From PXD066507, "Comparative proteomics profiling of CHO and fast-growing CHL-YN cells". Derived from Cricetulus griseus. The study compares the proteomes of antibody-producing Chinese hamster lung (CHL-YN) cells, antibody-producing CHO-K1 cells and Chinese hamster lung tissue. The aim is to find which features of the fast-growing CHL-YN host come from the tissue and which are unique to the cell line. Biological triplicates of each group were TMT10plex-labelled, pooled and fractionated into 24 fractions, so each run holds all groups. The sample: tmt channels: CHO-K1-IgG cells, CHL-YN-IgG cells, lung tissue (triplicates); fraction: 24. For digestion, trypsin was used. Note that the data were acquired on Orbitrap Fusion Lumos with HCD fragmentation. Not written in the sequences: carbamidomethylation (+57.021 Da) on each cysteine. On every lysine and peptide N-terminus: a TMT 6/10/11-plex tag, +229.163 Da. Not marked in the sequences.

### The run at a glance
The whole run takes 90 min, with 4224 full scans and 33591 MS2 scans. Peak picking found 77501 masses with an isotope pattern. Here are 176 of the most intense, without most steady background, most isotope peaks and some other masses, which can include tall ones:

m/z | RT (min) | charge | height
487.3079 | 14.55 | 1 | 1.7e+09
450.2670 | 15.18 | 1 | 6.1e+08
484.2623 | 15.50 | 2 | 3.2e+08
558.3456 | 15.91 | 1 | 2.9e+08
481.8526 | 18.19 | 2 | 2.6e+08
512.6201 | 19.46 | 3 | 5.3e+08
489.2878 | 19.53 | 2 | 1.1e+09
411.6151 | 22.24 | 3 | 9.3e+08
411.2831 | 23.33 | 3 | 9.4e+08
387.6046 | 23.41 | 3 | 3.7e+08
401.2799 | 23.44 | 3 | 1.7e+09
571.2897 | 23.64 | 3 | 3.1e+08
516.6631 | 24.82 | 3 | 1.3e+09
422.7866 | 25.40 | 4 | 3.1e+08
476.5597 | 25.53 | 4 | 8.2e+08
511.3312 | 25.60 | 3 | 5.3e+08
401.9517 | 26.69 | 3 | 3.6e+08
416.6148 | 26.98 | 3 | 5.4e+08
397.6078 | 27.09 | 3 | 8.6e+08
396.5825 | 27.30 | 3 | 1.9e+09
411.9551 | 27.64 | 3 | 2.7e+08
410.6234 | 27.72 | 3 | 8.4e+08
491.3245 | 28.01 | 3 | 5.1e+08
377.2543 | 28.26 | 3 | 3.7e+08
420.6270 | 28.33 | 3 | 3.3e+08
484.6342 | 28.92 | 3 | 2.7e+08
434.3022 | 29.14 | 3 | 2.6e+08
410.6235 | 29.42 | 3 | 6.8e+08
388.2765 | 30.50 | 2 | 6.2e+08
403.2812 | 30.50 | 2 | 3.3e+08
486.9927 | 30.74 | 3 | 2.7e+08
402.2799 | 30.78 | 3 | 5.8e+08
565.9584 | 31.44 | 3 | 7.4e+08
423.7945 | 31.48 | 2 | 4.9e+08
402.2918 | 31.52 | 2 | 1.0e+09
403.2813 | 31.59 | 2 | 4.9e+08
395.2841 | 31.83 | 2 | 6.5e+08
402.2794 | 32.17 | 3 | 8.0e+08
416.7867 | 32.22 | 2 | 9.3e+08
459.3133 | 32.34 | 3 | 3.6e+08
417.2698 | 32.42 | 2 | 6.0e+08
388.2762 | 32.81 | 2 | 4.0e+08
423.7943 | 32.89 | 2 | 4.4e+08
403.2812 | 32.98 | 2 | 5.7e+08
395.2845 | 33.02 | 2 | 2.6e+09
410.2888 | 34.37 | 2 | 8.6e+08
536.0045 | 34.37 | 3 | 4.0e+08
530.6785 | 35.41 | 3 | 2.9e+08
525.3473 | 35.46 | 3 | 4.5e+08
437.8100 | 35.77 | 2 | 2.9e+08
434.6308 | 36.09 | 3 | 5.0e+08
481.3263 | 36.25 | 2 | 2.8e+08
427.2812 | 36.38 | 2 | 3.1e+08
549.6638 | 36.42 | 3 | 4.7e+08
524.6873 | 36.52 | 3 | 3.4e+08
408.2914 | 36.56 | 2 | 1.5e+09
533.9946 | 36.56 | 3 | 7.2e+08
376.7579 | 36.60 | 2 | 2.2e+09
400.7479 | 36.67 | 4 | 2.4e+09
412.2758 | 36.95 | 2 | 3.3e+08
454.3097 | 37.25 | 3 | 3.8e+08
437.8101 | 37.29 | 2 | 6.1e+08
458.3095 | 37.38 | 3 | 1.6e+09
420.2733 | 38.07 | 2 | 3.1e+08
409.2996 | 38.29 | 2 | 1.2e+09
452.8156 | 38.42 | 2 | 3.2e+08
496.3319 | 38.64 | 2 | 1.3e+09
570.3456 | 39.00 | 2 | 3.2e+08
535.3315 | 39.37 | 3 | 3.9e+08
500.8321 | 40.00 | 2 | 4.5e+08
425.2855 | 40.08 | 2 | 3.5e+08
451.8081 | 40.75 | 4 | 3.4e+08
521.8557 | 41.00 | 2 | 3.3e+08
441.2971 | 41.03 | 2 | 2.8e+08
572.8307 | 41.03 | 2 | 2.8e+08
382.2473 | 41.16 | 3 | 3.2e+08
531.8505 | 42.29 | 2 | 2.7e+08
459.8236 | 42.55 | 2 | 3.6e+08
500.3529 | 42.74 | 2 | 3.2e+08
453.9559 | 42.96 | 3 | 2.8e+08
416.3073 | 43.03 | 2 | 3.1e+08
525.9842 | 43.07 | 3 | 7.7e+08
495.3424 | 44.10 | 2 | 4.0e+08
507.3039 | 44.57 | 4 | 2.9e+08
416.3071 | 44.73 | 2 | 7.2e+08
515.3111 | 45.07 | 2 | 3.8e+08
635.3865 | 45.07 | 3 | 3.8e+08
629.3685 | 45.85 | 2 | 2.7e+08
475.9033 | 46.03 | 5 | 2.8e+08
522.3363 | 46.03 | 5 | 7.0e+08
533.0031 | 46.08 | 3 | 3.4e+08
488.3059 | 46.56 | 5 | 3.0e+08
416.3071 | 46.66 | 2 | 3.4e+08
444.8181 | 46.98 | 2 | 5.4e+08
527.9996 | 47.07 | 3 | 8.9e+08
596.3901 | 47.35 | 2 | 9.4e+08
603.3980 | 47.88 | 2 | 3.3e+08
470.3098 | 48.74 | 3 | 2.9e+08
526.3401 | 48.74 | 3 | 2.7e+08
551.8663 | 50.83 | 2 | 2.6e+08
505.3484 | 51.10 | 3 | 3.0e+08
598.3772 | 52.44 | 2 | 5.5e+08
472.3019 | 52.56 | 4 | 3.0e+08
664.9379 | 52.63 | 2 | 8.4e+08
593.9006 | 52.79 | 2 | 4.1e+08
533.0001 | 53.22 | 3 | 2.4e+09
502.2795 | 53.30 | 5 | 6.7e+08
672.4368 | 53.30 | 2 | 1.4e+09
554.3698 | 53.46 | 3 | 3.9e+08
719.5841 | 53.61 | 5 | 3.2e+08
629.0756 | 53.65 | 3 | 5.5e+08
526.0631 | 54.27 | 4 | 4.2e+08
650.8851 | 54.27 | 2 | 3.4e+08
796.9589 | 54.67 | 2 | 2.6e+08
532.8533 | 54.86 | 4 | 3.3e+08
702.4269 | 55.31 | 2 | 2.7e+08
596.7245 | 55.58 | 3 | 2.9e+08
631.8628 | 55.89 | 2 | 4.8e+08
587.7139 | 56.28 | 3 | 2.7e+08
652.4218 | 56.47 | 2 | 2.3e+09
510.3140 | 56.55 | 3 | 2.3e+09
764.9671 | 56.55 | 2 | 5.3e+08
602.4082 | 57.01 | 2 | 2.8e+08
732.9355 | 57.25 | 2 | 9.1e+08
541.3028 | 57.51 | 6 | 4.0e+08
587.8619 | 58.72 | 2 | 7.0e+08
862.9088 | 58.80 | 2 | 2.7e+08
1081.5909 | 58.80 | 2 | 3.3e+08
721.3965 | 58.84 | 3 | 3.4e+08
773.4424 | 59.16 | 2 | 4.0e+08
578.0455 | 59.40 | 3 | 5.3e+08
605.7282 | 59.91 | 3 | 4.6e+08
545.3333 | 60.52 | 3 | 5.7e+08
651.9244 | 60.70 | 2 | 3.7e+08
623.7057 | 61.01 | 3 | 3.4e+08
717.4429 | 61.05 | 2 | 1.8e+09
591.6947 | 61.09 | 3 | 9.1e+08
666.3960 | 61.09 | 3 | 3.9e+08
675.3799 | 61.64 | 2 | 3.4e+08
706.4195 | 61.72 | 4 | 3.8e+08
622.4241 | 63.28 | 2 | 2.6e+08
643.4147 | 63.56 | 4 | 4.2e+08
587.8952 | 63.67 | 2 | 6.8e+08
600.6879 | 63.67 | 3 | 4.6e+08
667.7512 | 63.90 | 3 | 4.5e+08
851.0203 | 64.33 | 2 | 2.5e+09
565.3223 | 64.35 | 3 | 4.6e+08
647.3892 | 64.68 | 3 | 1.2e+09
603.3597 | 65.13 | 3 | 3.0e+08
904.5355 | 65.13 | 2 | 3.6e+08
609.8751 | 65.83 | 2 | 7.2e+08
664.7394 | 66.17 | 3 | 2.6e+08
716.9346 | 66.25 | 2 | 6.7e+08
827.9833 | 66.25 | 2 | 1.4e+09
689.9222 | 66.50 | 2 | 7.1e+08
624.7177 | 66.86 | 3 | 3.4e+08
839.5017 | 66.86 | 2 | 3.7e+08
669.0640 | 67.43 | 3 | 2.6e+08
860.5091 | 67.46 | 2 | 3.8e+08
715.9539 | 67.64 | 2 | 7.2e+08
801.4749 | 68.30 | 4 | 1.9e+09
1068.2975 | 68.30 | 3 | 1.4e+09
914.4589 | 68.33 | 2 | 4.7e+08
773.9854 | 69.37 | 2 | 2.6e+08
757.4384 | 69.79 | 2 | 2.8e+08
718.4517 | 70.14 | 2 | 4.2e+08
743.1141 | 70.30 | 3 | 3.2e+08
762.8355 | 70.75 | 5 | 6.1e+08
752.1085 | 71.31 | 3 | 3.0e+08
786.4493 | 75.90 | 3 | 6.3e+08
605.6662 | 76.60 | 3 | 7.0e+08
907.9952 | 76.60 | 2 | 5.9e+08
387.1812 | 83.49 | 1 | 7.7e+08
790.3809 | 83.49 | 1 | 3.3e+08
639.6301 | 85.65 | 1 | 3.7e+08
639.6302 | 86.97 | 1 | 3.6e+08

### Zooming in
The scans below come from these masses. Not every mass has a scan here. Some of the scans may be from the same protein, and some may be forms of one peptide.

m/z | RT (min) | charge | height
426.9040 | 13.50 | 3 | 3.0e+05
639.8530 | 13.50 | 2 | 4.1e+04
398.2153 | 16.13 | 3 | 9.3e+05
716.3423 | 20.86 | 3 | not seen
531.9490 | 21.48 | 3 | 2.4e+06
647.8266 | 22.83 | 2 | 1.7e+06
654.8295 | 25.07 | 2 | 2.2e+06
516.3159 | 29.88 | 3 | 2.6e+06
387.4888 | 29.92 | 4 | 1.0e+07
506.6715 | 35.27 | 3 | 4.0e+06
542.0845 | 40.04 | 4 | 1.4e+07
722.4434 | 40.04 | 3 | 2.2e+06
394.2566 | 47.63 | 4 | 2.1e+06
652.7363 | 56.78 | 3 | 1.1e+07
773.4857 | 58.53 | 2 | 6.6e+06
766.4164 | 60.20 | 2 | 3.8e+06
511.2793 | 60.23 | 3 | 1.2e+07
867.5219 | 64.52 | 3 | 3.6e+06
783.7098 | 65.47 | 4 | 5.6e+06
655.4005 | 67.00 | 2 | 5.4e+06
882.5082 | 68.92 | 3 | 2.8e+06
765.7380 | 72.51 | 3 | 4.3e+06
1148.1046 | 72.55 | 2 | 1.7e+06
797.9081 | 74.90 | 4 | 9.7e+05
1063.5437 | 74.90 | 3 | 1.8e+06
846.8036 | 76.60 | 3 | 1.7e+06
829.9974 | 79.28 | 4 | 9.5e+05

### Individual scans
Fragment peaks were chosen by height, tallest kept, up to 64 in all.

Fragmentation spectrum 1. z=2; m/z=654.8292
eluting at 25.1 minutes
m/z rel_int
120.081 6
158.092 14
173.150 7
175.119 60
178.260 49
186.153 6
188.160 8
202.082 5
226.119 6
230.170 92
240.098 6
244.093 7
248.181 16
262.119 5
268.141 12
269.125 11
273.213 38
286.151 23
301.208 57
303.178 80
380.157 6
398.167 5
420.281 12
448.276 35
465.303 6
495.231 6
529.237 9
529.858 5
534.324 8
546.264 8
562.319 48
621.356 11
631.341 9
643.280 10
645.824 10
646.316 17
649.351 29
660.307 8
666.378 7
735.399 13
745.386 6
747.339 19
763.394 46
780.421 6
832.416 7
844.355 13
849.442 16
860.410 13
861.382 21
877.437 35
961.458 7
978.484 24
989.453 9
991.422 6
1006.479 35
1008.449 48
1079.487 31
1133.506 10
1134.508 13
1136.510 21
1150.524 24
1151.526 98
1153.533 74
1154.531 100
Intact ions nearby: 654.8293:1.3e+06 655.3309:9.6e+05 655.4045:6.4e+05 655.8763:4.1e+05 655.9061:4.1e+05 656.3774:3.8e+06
Peptide candidates:
1. AFNSNNEQR	99%
From: a variant or close relative of ADP ribosylation factor guanine nucleotide exchange factor 2 (Arfgef2, A0A8C2MHG9)
Ion assignments: y1 at 175.119 | y2 at 303.178 | y4 at 546.264 | y5 at 660.307 | y6 at 747.339 | y7 at 861.382 | y8 at 1008.449 | b1 at 301.208 | b2 at 448.276 | b3 at 562.319 | b4 at 649.351 | b5 at 763.394 | b6 at 877.437 | b7 at 1006.479 | y1-NH3 at 158.092 | y2-NH3 at 286.151 | y4-NH3 at 529.237 | y5-NH3 at 643.280 | y7-NH3 at 844.355 | y8-NH3 at 991.422 | b4-H2O at 631.341 | b5-H2O at 745.386 | b6-NH3 at 860.410 | b7-NH3 at 989.453 | a1 at 273.213 | a2 at 420.281 | a3 at 534.324 | a4 at 621.356 | a5 at 735.399 | a6 at 849.442 | a7 at 978.484 | prec-H2O 2+ at 645.824 | prec-NH3 2+ at 646.316 | int NS at 202.082 | int NE at 244.093 | int FN at 262.119 | imm(F) at 120.081 | whole tag at 230.170

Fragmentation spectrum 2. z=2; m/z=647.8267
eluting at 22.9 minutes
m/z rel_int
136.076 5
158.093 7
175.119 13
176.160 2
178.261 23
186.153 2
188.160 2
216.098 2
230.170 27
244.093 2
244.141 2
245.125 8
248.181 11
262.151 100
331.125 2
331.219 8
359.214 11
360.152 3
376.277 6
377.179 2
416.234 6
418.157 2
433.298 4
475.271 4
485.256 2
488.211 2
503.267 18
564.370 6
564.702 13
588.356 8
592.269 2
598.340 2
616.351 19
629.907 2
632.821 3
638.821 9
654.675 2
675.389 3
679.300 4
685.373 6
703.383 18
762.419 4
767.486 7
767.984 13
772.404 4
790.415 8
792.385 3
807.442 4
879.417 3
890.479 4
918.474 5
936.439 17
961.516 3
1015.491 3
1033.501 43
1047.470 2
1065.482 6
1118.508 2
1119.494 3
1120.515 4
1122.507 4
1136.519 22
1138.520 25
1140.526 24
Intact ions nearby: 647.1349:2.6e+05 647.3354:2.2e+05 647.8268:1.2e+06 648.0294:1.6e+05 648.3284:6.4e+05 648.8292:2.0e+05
Peptide candidates:
1. EGSLSSQDSR	99%
From: Tyrosine-protein phosphatase non-receptor type 13 (Ptpn13, A0A9J7EXY7)
Ion assignments: y1 at 175.119 | y2 at 262.151 | y3 at 377.179 | y5 at 592.269 | y6 at 679.300 | y7 at 792.385 | y8 at 879.417 | y9 at 936.439 | b1 at 359.214 | b2 at 416.234 | b3 at 503.267 | b4 at 616.351 | b5 at 703.383 | b6 at 790.415 | b7 at 918.474 | b8 at 1033.501 | y1-NH3 at 158.093 | y2-H2O at 244.141 | y2-NH3 at 245.125 | y3-NH3 at 360.152 | y4-NH3 at 488.211 | b3-H2O at 485.256 | b4-H2O at 598.340 | b5-H2O at 685.373 | b6-H2O at 772.404 | b8-H2O at 1015.491 | a1 at 331.219 | a3 at 475.271 | a4 at 588.356 | a5 at 675.389 | a6 at 762.419 | a7 at 890.479 | prec-H2O 2+ at 638.821 | int SQ at 216.098 | int QD at 244.093 | int SQD at 331.125 | int SSQD at 418.157 | whole tag at 230.170

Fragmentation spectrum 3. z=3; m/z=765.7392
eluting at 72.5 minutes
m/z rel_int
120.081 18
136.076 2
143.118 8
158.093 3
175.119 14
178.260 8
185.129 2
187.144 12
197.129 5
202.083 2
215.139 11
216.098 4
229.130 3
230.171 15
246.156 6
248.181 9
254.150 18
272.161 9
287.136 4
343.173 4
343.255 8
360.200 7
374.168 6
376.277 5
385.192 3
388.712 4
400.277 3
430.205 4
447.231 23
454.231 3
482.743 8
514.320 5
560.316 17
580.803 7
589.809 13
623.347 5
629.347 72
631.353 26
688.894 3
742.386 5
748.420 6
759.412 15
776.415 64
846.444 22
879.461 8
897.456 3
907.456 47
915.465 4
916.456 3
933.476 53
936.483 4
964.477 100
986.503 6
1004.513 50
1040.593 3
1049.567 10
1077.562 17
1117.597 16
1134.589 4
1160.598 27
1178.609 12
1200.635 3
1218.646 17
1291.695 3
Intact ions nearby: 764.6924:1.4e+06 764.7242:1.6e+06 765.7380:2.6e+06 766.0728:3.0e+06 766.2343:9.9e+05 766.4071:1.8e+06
Peptide candidates:
1. LGNDFMGITLASSQAISNAR	99%
From: Glyoxalase domain-containing protein 4 (Glod4, G3HTG9)
Ion assignments: y1 at 175.119 | y2 at 246.156 | y3 at 360.200 | y4 at 447.231 | y5 at 560.316 | y6 at 631.353 | y7 at 759.412 | y8 at 846.444 | y9 at 933.476 | y10 at 1004.513 | y11 at 1117.597 | y12 at 1218.646 | b1 at 343.255 | b2 at 400.277 | b3 at 514.320 | b4 at 629.347 | b5 at 776.415 | b6 at 907.456 | b7 at 964.477 | b8 at 1077.562 | b9 at 1178.609 | b10 at 1291.695 | y1-NH3 at 158.093 | y2-NH3 at 229.130 | y3-NH3 at 343.173 | y4-NH3 at 430.205 | y7-NH3 at 742.386 | y9-H2O at 915.465 | y9-NH3 at 916.456 | y10-H2O at 986.503 | y12-H2O at 1200.635 | b9-H2O at 1160.598 | a5 at 748.420 | a6 at 879.461 | a7 at 936.483 | a8 at 1049.567 | int LA at 185.129 | int IT-CO at 187.144 | int IT-H2O at 197.129 | int SN at 202.083 | int IT at 215.139 | int SQ at 216.098 | int GIT-H2O at 254.150 | int GIT at 272.161 | int SQA at 287.136 | int ASSQ at 374.168 | imm(F) at 120.081 | whole tag at 230.171

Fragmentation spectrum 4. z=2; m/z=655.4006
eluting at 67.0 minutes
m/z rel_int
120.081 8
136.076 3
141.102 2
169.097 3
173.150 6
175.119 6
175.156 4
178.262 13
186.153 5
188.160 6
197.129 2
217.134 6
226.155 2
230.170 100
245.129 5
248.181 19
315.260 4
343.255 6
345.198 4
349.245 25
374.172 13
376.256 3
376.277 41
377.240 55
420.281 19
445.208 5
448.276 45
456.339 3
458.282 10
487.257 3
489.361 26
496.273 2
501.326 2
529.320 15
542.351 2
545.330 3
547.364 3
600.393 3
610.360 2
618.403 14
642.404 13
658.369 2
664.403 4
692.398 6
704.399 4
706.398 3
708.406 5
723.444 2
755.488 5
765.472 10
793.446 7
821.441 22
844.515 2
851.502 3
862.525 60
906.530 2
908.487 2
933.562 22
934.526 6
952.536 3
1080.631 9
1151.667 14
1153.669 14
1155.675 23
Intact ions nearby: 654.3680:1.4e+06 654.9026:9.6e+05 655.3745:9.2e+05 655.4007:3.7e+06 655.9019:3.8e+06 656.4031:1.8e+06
Peptide candidates:
1. FAPFEIK	99%
From: Chromatin assembly factor 1 subunit A (Chaf1a, G3HCF9)
Ion assignments: y1 at 376.277 | y2 at 489.361 | y3 at 618.403 | y4 at 765.472 | y5 at 862.525 | y6 at 933.562 | b1 at 377.240 | b2 at 448.276 | b3 at 545.330 | b4 at 692.398 | b5 at 821.441 | b6 at 934.526 | y3-H2O at 600.393 | y5-H2O at 844.515 | y6-H2O 2+ at 458.282 | a1 at 349.245 | a2 at 420.281 | a4 at 664.403 | a5 at 793.446 | a6 at 906.530 | int AP-CO at 141.102 | int AP at 169.097 | int PF-CO at 217.134 | int PF at 245.129 | int PFE at 374.172 | int APFE at 445.208 | int PFEI at 487.257 | imm(F) at 120.081 | whole tag at 230.170

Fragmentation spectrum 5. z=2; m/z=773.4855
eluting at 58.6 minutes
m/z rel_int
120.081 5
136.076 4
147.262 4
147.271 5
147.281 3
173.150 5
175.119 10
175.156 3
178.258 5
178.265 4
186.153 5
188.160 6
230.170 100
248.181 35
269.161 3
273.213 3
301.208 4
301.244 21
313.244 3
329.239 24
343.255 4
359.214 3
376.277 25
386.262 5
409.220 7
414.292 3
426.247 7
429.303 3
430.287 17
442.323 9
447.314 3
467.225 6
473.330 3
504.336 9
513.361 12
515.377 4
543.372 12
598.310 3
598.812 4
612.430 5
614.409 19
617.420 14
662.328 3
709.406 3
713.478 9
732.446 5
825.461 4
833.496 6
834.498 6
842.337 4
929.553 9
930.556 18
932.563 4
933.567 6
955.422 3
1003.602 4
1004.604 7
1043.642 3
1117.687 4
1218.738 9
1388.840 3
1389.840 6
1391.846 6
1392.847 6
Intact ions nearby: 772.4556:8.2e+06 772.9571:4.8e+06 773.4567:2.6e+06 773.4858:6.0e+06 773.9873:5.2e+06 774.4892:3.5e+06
Peptide candidates:
1. VTLAVTDIQK	99%
From: Glyoxalase domain-containing protein 4 (Glod4, G3HTG9)
Ion assignments: y1 at 376.277 | y2 at 504.336 | y3 at 617.420 | y4 at 732.446 | y5 at 833.496 | y6 at 932.563 | y7 at 1003.602 | b1 at 329.239 | b2 at 430.287 | b3 at 543.372 | b4 at 614.409 | b5 at 713.478 | b7 at 929.553 | a1 at 301.244 | a3 at 515.377 | whole tag at 230.170 | y5 isotope at 834.498

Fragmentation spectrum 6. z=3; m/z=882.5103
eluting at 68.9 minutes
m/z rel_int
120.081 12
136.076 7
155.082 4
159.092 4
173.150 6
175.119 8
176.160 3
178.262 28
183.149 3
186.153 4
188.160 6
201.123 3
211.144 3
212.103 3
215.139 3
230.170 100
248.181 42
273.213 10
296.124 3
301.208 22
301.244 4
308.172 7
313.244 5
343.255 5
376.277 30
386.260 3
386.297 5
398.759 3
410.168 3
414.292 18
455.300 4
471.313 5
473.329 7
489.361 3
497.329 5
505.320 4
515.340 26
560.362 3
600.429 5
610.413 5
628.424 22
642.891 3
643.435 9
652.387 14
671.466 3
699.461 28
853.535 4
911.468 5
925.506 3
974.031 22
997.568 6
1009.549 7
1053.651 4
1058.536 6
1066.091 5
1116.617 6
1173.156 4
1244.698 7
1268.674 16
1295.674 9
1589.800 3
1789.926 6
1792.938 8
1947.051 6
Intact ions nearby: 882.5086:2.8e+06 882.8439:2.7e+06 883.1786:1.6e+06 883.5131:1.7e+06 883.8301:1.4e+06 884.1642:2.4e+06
Peptide candidates:
1. ALTLAPGLSPARPLFGSDFEK	99%
From: Interferon regulatory factor 2-binding protein 1 (LOC113837300, A0A8C2MC55)
Ion assignments: y1 at 376.277 | y2 at 505.320 | y3 at 652.387 | y6 at 911.468 | y7 at 1058.536 | y9 at 1268.674 | y15 2+ at 925.506 | y16 at 1947.051 | y16 2+ at 974.031 | y17 2+ at 1009.549 | y18 2+ at 1066.091 | y19 2+ at 1116.617 | y20 2+ at 1173.156 | b1 at 301.208 | b2 at 414.292 | b3 at 515.340 | b4 at 628.424 | b5 at 699.461 | b7 at 853.535 | b9 at 1053.651 | b18 2+ at 997.568 | b3-H2O at 497.329 | b4-H2O at 610.413 | a1 at 273.213 | a2 at 386.297 | a4 at 600.429 | a5 at 671.466 | int PG at 155.082 | int PL-CO at 183.149 | int LS at 201.123 | int PL at 211.144 | int LT at 215.139 | imm(F) at 120.081 | whole tag at 230.170

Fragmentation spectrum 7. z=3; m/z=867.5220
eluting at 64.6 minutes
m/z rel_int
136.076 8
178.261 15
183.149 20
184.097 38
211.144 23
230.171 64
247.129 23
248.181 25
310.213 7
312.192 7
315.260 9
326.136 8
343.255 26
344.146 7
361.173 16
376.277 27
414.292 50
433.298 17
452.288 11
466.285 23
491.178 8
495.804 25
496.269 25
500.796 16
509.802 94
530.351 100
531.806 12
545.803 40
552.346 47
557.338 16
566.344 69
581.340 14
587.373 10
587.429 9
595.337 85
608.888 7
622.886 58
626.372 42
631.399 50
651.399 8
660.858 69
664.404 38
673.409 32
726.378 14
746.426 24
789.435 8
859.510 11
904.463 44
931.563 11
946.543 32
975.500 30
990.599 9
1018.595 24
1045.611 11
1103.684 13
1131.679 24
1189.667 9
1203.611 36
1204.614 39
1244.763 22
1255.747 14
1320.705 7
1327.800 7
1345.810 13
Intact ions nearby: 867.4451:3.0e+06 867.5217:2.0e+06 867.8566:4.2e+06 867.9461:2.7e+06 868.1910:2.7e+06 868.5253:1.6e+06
Peptide candidates:
1. KESQSILTPLVSLDTPGK	99%
From: Glyoxalase domain-containing protein 4 (Glod4, G3HTG9)
Ion assignments: y1 at 376.277 | y2 at 433.298 | y3 at 530.351 | y4 at 631.399 | y5 at 746.426 | y6 at 859.510 | y7 at 946.543 | y8 at 1045.611 | y10 at 1255.747 | b1 at 587.429 | b4 at 931.563 | b4 2+ at 466.285 | b5 at 1018.595 | b5 2+ at 509.802 | b6 at 1131.679 | b6 2+ at 566.344 | b7 at 1244.763 | b7 2+ at 622.886 | b8 at 1345.810 | b8 2+ at 673.409 | b5-H2O 2+ at 500.796 | b6-H2O 2+ at 557.338 | b8-H2O at 1327.800 | b8-H2O 2+ at 664.404 | a5 at 990.599 | a6 at 1103.684 | int PL-CO at 183.149 | int PL at 211.144 | int PLV at 310.213 | int LTP at 312.192 | whole tag at 230.171

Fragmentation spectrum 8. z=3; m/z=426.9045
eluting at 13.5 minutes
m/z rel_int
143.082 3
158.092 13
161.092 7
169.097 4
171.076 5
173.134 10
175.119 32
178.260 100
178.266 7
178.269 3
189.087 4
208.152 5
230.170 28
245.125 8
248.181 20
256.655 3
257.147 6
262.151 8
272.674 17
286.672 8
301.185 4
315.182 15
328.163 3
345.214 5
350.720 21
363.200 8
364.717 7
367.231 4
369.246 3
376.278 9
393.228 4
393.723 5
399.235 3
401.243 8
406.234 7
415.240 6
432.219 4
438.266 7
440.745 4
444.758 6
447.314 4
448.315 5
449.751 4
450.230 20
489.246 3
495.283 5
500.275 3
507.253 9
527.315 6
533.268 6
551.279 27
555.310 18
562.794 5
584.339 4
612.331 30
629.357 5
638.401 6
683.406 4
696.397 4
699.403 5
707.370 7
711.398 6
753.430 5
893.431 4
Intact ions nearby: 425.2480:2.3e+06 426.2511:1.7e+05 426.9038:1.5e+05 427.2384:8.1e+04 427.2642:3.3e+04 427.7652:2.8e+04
Peptide candidates:
1. RGEGVTSTSR	99%
From: Structure-specific endonuclease subunit EME1 (Eme1, A0A061I0Y7)
Ion assignments: y1 at 175.119 | y2 at 262.151 | y3 at 363.200 | y4 at 450.230 | y5 at 551.279 | y7 at 707.370 | y9 at 893.431 | b3 2+ at 286.672 | b4 at 629.357 | b4 2+ at 315.182 | b5 2+ at 364.717 | b6 2+ at 415.240 | y1-NH3 at 158.092 | y2-NH3 at 245.125 | y4-H2O at 432.219 | y5-H2O at 533.268 | b3-NH3 at 555.310 | b4-NH3 at 612.331 | b5-NH3 at 711.398 | b6-H2O 2+ at 406.234 | b7-H2O 2+ at 449.751 | b8-H2O 2+ at 500.275 | whole tag at 230.170

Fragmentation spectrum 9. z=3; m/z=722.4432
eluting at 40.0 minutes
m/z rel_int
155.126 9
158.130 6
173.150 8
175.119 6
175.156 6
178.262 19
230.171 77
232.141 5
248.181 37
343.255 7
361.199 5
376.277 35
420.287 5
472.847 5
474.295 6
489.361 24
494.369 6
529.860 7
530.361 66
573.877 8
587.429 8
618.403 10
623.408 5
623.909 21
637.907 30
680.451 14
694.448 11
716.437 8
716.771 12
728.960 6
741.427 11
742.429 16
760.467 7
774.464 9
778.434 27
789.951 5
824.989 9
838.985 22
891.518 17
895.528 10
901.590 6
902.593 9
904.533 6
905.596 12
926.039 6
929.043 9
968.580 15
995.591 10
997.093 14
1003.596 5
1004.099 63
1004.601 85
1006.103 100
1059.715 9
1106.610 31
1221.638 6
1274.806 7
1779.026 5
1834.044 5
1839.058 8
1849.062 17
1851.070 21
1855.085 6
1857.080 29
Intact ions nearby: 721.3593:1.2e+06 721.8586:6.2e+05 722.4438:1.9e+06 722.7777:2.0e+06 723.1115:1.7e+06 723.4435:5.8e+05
Peptide candidates:
1. KKDSQICELK	99%
From: Mesencephalic astrocyte-derived neurotrophic factor (I79_006608, G3H8A8)
Ion assignments: y1 at 376.277 | y2 at 489.361 | y3 at 618.403 | y4 at 778.434 | y5 at 891.518 | y7 at 1106.610 | y8 at 1221.638 | y9 2+ at 789.951 | b1 at 587.429 | b2 2+ at 472.847 | b3 at 1059.715 | b3 2+ at 530.361 | b4 2+ at 573.877 | b5 at 1274.806 | b5 2+ at 637.907 | b6 2+ at 694.448 | b7 2+ at 774.464 | b8 2+ at 838.985 | b9 2+ at 895.528 | prec-H2O 3+ at 716.437 | prec-NH3 3+ at 716.771 | whole tag at 230.171

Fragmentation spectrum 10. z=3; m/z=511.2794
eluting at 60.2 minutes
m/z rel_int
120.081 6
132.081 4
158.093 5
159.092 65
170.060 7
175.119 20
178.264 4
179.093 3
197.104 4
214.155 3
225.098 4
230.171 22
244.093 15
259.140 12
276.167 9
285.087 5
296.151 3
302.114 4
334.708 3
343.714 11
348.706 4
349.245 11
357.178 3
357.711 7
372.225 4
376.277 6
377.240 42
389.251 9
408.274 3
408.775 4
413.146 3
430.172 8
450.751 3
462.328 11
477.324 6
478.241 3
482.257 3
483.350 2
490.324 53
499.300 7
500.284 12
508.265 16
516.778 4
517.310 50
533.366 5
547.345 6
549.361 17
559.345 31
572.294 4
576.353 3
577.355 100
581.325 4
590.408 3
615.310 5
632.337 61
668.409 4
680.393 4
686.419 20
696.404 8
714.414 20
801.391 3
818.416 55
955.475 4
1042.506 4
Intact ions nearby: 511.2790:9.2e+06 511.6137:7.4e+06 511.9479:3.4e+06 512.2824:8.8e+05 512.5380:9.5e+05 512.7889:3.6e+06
Peptide candidates:
1. FLSHWDQITR	99%
From: Enoyl-CoA hydratase, mitochondrial (Echs1, A0A9J7FPH4)
Ion assignments: y1 at 175.119 | y2 at 276.167 | y3 at 389.251 | y4 at 517.310 | y5 at 632.337 | y6 at 818.416 | y7 at 955.475 | y7 2+ at 478.241 | y8 at 1042.506 | b1 at 377.240 | b2 at 490.324 | b3 at 577.355 | b4 at 714.414 | b4 2+ at 357.711 | b5 2+ at 450.751 | b6 2+ at 508.265 | b7 2+ at 572.294 | y1-NH3 at 158.093 | y2-NH3 at 259.140 | y3-NH3 at 372.225 | y4-H2O at 499.300 | y4-NH3 at 500.284 | y5-NH3 at 615.310 | y6-NH3 at 801.391 | b3-H2O at 559.345 | b4-H2O at 696.404 | b4-H2O 2+ at 348.706 | a1 at 349.245 | a2 at 462.328 | a3 at 549.361 | a4 at 686.419 | int SH-CO at 197.104 | int SH at 225.098 | int DQ at 244.093 | int WD at 302.114 | int DQI at 357.178 | int WDQ at 430.172 | imm(F) at 120.081 | imm(W) at 159.092 | whole tag at 230.171

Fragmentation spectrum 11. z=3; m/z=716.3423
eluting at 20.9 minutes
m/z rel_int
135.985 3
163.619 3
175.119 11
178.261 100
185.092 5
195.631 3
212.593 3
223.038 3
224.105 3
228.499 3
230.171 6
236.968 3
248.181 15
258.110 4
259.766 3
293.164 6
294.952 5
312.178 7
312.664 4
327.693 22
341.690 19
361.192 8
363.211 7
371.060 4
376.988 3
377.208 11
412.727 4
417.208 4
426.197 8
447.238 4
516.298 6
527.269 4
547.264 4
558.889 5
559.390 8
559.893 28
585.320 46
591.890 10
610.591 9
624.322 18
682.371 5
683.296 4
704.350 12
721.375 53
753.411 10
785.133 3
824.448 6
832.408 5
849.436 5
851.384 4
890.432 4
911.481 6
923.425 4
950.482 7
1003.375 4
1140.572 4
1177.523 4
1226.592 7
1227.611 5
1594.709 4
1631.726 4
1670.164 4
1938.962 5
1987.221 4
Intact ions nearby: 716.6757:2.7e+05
Peptide candidates:
1. TGGAS[+79.9663]PAASSTTQPPSQHR	99%
From: Interferon regulatory factor 2-binding protein 1 (LOC113837300, A0A8C2MC55)
Ion assignments: y1 at 175.119 | y2 at 312.178 | y4 at 527.269 | y5 at 624.322 | y5 2+ at 312.664 | y6 at 721.375 | y6 2+ at 361.192 | y7 at 849.436 | y8 at 950.482 | y15 at 1631.726 | b4 at 516.298 | b5 at 683.296 | b7 at 851.384 | y6-NH3 at 704.350 | y7-NH3 at 832.408 | b5-H3PO4 at 585.320 | b6-H3PO4 at 682.371 | b7-H3PO4 at 753.411 | b8-H3PO4 at 824.448 | b9-H3PO4 at 911.481 | int PPSQH at 547.264 | whole tag at 230.171

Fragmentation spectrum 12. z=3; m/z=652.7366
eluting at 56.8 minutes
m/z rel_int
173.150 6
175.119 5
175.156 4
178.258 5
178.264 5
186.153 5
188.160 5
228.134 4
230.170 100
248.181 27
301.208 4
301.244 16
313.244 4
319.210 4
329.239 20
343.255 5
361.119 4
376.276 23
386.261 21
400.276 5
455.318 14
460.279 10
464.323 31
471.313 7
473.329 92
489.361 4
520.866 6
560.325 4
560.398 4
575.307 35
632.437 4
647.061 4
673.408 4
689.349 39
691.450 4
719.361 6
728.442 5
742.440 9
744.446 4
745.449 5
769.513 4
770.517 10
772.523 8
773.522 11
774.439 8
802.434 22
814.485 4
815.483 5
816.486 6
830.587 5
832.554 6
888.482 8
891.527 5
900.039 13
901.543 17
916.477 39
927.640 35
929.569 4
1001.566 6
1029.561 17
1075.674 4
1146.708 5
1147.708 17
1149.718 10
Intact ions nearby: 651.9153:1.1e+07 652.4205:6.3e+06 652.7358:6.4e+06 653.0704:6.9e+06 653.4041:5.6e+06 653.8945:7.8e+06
Peptide candidates:
1. VMDNLNLPKPK	99%
From: Pleckstrin-likey-like domain family B member 3 (I79_016283, G3HYZ0)
Ion assignments: y1 at 376.276 | y2 at 473.329 | y3 at 830.587 | y4 at 927.640 | y4 2+ at 464.323 | y5 2+ at 520.866 | y8 2+ at 691.450 | y10 2+ at 814.485 | b1 at 329.239 | b2 at 460.279 | b3 at 575.307 | b4 at 689.349 | b5 at 802.434 | b6 at 916.477 | b7 at 1029.561 | b9 2+ at 742.440 | y2-H2O at 455.318 | a1 at 301.244 | a5 at 774.439 | a6 at 888.482 | a7 at 1001.566 | prec-NH3 3+ at 647.061 | int NL at 228.134 | int MDN at 361.119 | whole tag at 230.170
Probable co-eluting peptide: SGVSLAALK (2+), giving y2 at 489.361 | b4 at 560.325 | y3 at 560.398 | b5 at 673.408 | b6 at 744.446 | b7 at 815.483

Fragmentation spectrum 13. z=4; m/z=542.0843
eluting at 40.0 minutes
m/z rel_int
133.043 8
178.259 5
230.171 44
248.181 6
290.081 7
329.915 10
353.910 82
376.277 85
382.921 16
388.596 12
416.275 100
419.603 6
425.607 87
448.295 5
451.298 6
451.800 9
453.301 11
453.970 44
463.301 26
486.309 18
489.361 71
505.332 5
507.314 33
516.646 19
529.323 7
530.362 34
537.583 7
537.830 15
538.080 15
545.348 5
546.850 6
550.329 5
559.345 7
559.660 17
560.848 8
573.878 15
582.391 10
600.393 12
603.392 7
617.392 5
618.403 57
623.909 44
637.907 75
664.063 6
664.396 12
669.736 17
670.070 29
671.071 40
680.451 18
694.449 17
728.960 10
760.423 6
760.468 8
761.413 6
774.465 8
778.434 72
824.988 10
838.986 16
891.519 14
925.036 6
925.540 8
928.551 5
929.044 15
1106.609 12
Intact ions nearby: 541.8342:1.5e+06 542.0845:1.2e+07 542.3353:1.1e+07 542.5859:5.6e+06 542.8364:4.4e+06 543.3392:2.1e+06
Same neutral mass as scan 9, in a different charge state and at about the same time. The peaks in common include scan 9's b7 2+, b8 2+, y1, y2, y3, y4, y5 and y7.
Peptide candidates:
1. KKDSQICELK	99%
From: Mesencephalic astrocyte-derived neurotrophic factor (I79_006608, G3H8A8)
Ion assignments: y1 at 376.277 | y2 at 489.361 | y3 at 618.403 | y4 at 778.434 | y5 at 891.519 | y7 at 1106.609 | b3 2+ at 530.362 | b3 3+ at 353.910 | b4 2+ at 573.878 | b4 3+ at 382.921 | b5 2+ at 637.907 | b5 3+ at 425.607 | b6 2+ at 694.449 | b6 3+ at 463.301 | b7 2+ at 774.465 | b7 3+ at 516.646 | b8 2+ at 838.986 | b8 3+ at 559.660 | y3-H2O at 600.393 | y4-H2O at 760.423 | y4-NH3 at 761.413 | prec-H2O 4+ at 537.583 | prec-NH3 4+ at 537.830 | int CE at 290.081 | imm(C(cam)) at 133.043 | whole tag at 230.171 | prec-NH3 4+ isotope at 538.080

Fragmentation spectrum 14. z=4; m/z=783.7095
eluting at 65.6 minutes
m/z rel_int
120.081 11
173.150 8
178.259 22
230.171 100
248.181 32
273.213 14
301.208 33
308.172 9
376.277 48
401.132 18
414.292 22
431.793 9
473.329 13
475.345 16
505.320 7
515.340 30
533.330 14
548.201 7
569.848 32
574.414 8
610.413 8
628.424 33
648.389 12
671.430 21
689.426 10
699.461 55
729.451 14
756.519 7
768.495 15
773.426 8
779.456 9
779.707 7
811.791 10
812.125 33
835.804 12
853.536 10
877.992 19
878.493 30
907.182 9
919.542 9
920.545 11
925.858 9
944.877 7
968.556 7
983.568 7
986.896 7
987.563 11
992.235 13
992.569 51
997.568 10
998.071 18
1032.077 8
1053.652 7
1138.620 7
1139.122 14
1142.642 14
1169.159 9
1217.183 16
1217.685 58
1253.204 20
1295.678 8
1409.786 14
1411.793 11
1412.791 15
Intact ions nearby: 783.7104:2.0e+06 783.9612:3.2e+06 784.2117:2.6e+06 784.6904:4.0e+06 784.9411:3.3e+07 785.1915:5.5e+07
Relative to scan 6, this peptide measures about 486.30 Da heavier. The peaks in common include scan 6's b3, b4, b5, b7, b9, b18 2+, y1 and y2. Moved by the same mass, divided by the ion's charge: scan 6's y16 2+ to 1217.183 (y18 2+ here).
Peptide candidates:
1. ALTLAPGLSPARPLFGSDFEKEK	99%
From: Interferon regulatory factor 2-binding protein 1 (LOC113837300, A0A8C2MC55)
Ion assignments: y1 at 376.277 | y2 at 505.320 | y3 2+ at 431.793 | y5 2+ at 569.848 | y11 2+ at 877.992 | y18 2+ at 1217.183 | y18 3+ at 811.791 | b1 at 301.208 | b2 at 414.292 | b3 at 515.340 | b4 at 628.424 | b5 at 699.461 | b7 at 853.536 | b9 at 1053.652 | b12 2+ at 689.426 | b18 2+ at 997.568 | b4-H2O at 610.413 | a1 at 273.213 | prec-NH3 4+ at 779.456 | imm(F) at 120.081 | whole tag at 230.171 | prec-NH3 4+ isotope at 779.707 | y11 2+ isotope at 878.493 | b18 2+ isotope at 998.071
Probable co-eluting peptide: FGVPVIADGGIQTVGHVVK (3+), giving y2 at 475.345 | b3 at 533.330 | y3 at 574.414 | b5 at 729.451 | y5 at 768.495 | b10 at 1142.642

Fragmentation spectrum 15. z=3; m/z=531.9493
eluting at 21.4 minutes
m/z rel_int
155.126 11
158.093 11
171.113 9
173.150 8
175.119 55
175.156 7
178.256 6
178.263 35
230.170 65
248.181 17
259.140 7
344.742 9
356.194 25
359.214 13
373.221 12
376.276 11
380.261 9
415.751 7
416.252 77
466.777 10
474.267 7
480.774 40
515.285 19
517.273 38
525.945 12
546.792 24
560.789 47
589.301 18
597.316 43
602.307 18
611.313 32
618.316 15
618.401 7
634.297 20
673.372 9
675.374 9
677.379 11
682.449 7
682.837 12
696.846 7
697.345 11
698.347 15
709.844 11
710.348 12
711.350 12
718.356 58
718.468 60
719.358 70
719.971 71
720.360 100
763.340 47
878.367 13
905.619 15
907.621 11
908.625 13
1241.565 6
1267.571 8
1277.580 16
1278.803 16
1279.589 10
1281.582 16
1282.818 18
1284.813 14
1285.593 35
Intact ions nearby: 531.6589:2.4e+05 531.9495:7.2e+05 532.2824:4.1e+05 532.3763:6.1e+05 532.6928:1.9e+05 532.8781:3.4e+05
Peptide candidates:
1. EKDECTPTR	99%
From: U2 snRNP-associated SURP motif-containing protein (U2surp, A0A061I1F7)
Ion assignments: y1 at 175.119 | y3 at 373.221 | y4 at 474.267 | y5 at 634.297 | y6 at 763.340 | y7 at 878.367 | y8 2+ at 618.316 | b1 at 359.214 | b3 2+ at 416.252 | b4 2+ at 480.774 | b5 2+ at 560.789 | b6 2+ at 611.313 | y1-NH3 at 158.093 | y2-NH3 at 259.140 | y3-NH3 at 356.194 | b6-H2O 2+ at 602.307 | prec-H2O 3+ at 525.945 | whole tag at 230.170

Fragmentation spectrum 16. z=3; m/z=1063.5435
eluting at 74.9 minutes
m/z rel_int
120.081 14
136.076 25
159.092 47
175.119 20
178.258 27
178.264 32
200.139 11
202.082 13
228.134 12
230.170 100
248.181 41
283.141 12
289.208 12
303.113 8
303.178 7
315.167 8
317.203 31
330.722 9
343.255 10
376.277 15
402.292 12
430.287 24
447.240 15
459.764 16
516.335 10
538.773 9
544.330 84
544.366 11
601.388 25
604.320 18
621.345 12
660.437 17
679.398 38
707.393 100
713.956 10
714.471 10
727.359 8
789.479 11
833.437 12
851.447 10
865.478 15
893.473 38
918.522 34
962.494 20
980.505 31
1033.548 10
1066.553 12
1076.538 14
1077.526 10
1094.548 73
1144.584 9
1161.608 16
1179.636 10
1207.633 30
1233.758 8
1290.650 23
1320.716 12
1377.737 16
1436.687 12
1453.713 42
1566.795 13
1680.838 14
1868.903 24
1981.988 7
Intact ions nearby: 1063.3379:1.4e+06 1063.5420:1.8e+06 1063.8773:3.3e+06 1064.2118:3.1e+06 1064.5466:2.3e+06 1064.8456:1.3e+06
Peptide candidates:
1. SLNYWSNLLGMNIYEQDEEKQR	99%
From: Glyoxalase domain-containing protein 4 (Glod4, G3HTG9)
Ion assignments: y1 at 175.119 | y2 at 303.178 | y3 at 660.437 | y3 2+ at 330.722 | y4 at 789.479 | y5 at 918.522 | y5 2+ at 459.764 | y6 at 1033.548 | y7 at 1161.608 | y8 at 1290.650 | y9 at 1453.713 | y9 2+ at 727.359 | y10 at 1566.795 | y11 at 1680.838 | y13 at 1868.903 | y14 at 1981.988 | b1 at 317.203 | b2 at 430.287 | b3 at 544.330 | b4 at 707.393 | b5 at 893.473 | b6 at 980.505 | b7 at 1094.548 | b8 at 1207.633 | b9 at 1320.716 | b10 at 1377.737 | y7-NH3 at 1144.584 | b6-H2O at 962.494 | b7-H2O at 1076.538 | b7-NH3 at 1077.526 | a1 at 289.208 | a2 at 402.292 | a3 at 516.335 | a4 at 679.398 | a5 at 865.478 | a7 at 1066.553 | a8 at 1179.636 | int LN-CO at 200.139 | int SN at 202.082 | int LN at 228.134 | int GMN at 303.113 | int SNL at 315.167 | imm(Y) at 136.076 | imm(W) at 159.092 | whole tag at 230.170

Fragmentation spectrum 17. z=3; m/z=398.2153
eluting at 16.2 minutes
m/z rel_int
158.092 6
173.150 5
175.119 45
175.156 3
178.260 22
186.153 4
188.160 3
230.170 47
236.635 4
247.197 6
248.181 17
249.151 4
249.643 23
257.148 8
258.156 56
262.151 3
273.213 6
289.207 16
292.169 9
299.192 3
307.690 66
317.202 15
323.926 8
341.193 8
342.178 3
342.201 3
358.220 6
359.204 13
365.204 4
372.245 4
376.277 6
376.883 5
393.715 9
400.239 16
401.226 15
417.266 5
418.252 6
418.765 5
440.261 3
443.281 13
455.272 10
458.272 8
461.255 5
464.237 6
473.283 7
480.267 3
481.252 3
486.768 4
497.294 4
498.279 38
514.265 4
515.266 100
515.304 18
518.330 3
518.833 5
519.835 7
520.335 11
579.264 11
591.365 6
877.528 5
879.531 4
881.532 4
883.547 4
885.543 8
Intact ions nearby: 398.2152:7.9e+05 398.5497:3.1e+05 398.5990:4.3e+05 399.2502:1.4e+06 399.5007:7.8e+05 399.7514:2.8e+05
Peptide candidates:
1. SM[+15.9949]DVPSRR	99%
From: U2 snRNP-associated SURP motif-containing protein (U2surp, A0A061I1F7)
Ion assignments: y1 at 175.119 | y3 at 418.252 | y4 at 515.304 | y4 2+ at 258.156 | y5 2+ at 307.690 | y6 2+ at 365.204 | b1 at 317.202 | b2 at 464.237 | b3 at 579.264 | y1-NH3 at 158.092 | y3-H2O at 400.239 | y3-NH3 at 401.226 | y4-H2O at 497.294 | y4-NH3 at 498.279 | y4-H2O 2+ at 249.151 | y4-NH3 2+ at 249.643 | b3-CH4SO at 515.266 | a1 at 289.207 | prec-CH4SO 3+ at 376.883 | int PSR at 341.193 | int VPSR at 440.261 | whole tag at 230.170

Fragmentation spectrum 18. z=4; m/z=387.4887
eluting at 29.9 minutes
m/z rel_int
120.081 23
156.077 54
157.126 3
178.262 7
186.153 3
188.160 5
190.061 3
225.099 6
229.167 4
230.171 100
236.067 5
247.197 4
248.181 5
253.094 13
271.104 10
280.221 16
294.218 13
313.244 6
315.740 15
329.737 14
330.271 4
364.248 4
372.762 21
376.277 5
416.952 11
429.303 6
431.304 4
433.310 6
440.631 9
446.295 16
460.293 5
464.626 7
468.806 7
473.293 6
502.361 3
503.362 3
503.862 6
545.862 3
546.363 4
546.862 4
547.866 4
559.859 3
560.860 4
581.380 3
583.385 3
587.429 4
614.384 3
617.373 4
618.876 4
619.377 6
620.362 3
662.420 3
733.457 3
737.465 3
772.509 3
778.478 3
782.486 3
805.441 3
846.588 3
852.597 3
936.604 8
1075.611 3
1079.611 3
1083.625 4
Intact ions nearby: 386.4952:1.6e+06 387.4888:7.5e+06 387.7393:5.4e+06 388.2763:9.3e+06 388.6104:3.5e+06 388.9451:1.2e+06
Peptide candidates:
1. KANFKDH	99%
From: Enoyl-CoA hydratase, mitochondrial (Echs1, A0A9J7FPH4)
Ion assignments: y1 at 156.077 | y2 at 271.104 | b1 at 587.429 | b1 2+ at 294.218 | b2 2+ at 329.737 | b3 at 772.509 | b4 2+ at 460.293 | b6 3+ at 464.626 | y2-H2O at 253.094 | int NFK at 619.377 | int FKD at 620.362 | imm(F) at 120.081 | whole tag at 230.171

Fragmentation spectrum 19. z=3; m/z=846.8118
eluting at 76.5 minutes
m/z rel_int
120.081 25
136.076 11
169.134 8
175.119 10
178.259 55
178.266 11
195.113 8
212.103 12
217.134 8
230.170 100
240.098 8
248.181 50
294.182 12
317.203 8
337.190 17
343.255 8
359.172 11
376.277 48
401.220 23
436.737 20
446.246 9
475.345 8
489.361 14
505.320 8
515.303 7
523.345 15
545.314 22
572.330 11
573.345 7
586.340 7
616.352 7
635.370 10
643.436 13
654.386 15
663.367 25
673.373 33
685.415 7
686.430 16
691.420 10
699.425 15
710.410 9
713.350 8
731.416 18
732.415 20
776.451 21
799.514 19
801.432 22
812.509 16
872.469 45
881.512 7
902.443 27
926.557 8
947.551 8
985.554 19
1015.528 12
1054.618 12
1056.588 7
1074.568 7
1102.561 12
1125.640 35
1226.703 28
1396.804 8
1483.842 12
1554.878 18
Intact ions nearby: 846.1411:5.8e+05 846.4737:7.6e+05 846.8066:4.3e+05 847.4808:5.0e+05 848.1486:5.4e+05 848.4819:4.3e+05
Peptide candidates:
1. LDQLLQQQSGASSFLSDLK selected as M+2	85%
From: Chromatin assembly factor 1 subunit A (Chaf1a, G3HCF9)
Ion assignments: y1 at 376.277 | y2 at 489.361 | y4 at 691.420 | y8 at 1125.640 | b1 at 343.255 | b3 at 586.340 | b4 at 699.425 | b5 at 812.509 | y3-NH3 2+ at 294.182 | imm(F) at 120.081 | whole tag at 230.170

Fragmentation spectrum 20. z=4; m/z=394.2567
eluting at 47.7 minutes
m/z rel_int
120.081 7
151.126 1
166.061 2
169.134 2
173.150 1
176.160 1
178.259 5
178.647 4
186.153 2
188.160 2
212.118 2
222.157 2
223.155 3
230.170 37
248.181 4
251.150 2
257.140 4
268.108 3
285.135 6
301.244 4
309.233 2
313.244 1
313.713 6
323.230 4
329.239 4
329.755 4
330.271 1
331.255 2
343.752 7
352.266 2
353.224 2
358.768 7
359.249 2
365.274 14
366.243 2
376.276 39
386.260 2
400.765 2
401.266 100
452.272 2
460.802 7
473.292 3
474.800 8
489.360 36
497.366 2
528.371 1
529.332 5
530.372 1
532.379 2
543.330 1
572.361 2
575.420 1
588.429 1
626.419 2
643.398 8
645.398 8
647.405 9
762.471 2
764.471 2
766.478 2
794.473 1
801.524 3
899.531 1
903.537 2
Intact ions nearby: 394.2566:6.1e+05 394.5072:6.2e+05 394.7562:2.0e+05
Peptide candidates:
1. VKDFHLK	99%
From: alanine transaminase (Gpt2, A0A061IBG9)
Ion assignments: y1 at 376.276 | y2 at 489.360 | y3 at 626.419 | y3 2+ at 313.713 | b1 at 329.239 | b2 2+ at 343.752 | b3 at 801.524 | b3 2+ at 401.266 | b4 2+ at 474.800 | b5 2+ at 543.330 | y1-NH3 at 359.249 | a1 at 301.244 | int HL-CO at 223.155 | int HL at 251.150 | int FH-CO at 257.140 | int FH at 285.135 | int KD at 473.292 | imm(F) at 120.081 | whole tag at 230.170

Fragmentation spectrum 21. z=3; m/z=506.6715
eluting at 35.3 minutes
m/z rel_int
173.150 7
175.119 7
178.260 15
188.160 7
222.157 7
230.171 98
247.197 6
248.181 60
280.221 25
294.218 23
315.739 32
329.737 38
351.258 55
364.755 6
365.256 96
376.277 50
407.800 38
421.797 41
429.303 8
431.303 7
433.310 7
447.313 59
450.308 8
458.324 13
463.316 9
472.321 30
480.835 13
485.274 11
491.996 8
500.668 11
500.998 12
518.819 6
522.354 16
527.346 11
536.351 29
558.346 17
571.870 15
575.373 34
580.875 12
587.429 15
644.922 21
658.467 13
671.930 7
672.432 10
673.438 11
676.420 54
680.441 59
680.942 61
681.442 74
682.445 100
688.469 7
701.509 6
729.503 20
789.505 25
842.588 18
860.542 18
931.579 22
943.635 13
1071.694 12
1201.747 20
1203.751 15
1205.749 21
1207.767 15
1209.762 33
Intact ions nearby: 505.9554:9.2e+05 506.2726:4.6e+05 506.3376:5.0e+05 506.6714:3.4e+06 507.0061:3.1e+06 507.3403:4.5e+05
Peptide candidates:
1. KAALTQAK	99%
From: Splicing factor 45 (Rbm17, G3GR69)
Ion assignments: y1 at 376.277 | y2 at 447.313 | y3 at 575.373 | y4 at 676.420 | y5 at 789.505 | y6 at 860.542 | y7 at 931.579 | b1 at 587.429 | b1 2+ at 294.218 | b2 at 658.467 | b2 2+ at 329.737 | b3 at 729.503 | b3 2+ at 365.256 | b4 at 842.588 | b4 2+ at 421.797 | b5 at 943.635 | b5 2+ at 472.321 | b6 at 1071.694 | b6 2+ at 536.351 | b7 2+ at 571.870 | y2-H2O at 429.303 | y3-NH3 at 558.346 | b5-H2O 2+ at 463.316 | b6-H2O 2+ at 527.346 | a3 at 701.509 | prec-H2O 3+ at 500.668 | prec-NH3 3+ at 500.998 | whole tag at 230.171

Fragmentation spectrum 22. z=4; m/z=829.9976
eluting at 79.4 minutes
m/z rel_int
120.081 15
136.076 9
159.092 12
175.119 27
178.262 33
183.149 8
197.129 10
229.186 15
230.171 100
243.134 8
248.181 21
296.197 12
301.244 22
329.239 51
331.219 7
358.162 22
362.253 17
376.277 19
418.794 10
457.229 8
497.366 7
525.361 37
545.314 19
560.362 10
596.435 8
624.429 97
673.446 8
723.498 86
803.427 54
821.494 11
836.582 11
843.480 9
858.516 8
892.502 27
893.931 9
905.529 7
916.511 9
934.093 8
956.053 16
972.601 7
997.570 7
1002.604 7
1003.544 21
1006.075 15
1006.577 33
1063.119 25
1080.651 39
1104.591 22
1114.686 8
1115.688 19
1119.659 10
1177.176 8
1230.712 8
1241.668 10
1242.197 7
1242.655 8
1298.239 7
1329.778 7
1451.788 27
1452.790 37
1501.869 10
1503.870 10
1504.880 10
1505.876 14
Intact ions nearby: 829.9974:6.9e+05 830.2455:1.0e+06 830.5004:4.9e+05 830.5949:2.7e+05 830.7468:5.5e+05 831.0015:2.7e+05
Peptide candidates:
1. VPVVVLEDILTTKPLHTSLPTTSLER	99%
From: Chromatin assembly factor 1 subunit A (Chaf1a, G3HCF9)
Ion assignments: y1 at 175.119 | y7 at 803.427 | y8 at 916.511 | y9 at 1003.544 | y10 at 1104.591 | y13 at 1451.788 | y16 2+ at 1006.075 | b1 at 329.239 | b3 at 525.361 | b4 at 624.429 | b5 at 723.498 | b6 at 836.582 | b8 at 1080.651 | y16-NH3 2+ at 997.570 | a1 at 301.244 | a3 at 497.366 | a4 at 596.435 | int PV at 197.129 | int LE at 243.134 | int PVV at 296.197 | int LED at 358.162 | int VLED at 457.229 | int TTK at 560.362 | int LTTK at 673.446 | whole tag at 230.171 | y16 2+ isotope at 1006.577 | y13 isotope at 1452.790

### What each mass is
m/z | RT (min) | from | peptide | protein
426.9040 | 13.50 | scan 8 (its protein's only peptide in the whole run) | RGEGVTSTSR | Eme1 (rests on one peptide)
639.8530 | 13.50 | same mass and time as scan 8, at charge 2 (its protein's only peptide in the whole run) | RGEGVTSTSR | Eme1 (rests on one peptide)
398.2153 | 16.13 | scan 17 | SM[+15.9949]DVPSRR | U2surp
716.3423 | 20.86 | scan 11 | TGGAS[+79.9663]PAASSTTQPPSQHR | Interferon regulatory factor 2-binding protein 1 (A0A8C2MC55)
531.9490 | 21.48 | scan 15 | EKDECTPTR | U2surp
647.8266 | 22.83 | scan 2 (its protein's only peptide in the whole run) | EGSLSSQDSR | Ptpn13 (rests on one peptide)
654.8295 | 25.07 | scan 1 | AFNSNNEQR | a variant or close relative of Arfgef2
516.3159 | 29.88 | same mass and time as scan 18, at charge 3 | KANFKDH | Echs1
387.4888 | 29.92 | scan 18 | KANFKDH | Echs1
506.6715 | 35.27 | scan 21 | KAALTQAK | Rbm17
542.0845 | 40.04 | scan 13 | KKDSQICELK | Mesencephalic astrocyte-derived neurotrophic factor (G3H8A8)
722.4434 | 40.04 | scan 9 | KKDSQICELK | Mesencephalic astrocyte-derived neurotrophic factor (G3H8A8)
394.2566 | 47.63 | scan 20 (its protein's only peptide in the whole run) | VKDFHLK | Gpt2 (rests on one peptide)
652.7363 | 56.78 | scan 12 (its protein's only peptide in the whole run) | VMDNLNLPKPK | Pleckstrin-likey-like domain family B member 3 (G3HYZ0) (rests on one peptide)
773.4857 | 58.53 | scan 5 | VTLAVTDIQK | Glod4
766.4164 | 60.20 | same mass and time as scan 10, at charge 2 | FLSHWDQITR | Echs1
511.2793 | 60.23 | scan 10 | FLSHWDQITR | Echs1
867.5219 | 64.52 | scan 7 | KESQSILTPLVSLDTPGK | Glod4
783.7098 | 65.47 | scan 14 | ALTLAPGLSPARPLFGSDFEKEK | Interferon regulatory factor 2-binding protein 1 (A0A8C2MC55)
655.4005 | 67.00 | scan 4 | FAPFEIK | Chaf1a
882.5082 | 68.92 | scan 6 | ALTLAPGLSPARPLFGSDFEK | Interferon regulatory factor 2-binding protein 1 (A0A8C2MC55)
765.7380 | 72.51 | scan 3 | LGNDFMGITLASSQAISNAR | Glod4
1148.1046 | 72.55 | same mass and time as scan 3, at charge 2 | LGNDFMGITLASSQAISNAR | Glod4
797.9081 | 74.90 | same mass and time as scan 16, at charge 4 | SLNYWSNLLGMNIYEQDEEKQR | Glod4
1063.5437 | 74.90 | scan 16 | SLNYWSNLLGMNIYEQDEEKQR | Glod4
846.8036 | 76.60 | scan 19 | LDQLLQQQSGASSFLSDLK selected as M+2 | Chaf1a
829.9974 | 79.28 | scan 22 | VPVVVLEDILTTKPLHTSLPTTSLER | Chaf1a

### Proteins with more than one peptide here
- Scans 3, 5, 7 and 16: 4 peptides of Glyoxalase domain-containing protein 4 (Glod4, G3HTG9). These scans cover residues 82-101, 141-172 and 220-237 of its 298 residues.
- Scans 4, 19 and 22: 3 peptides of Chromatin assembly factor 1 subunit A (Chaf1a, G3HCF9). These scans cover residues 214-239, 433-439 and 460-478 of its 887 residues.
- Scans 6, 11 and 14: 3 peptides of Interferon regulatory factor 2-binding protein 1 (LOC113837300, A0A8C2MC55). These scans cover residues 180-202 and 451-469 of its 586 residues.
- Scans 10 and 18: 2 peptides of Enoyl-CoA hydratase, mitochondrial (Echs1, A0A9J7FPH4). These scans cover residues 116-125 and 284-290 of its 290 residues.
- Scans 15 and 17: 2 peptides of U2 snRNP-associated SURP motif-containing protein (U2surp, A0A061I1F7). These scans cover residues 244-251 and 914-922 of its 1029 residues.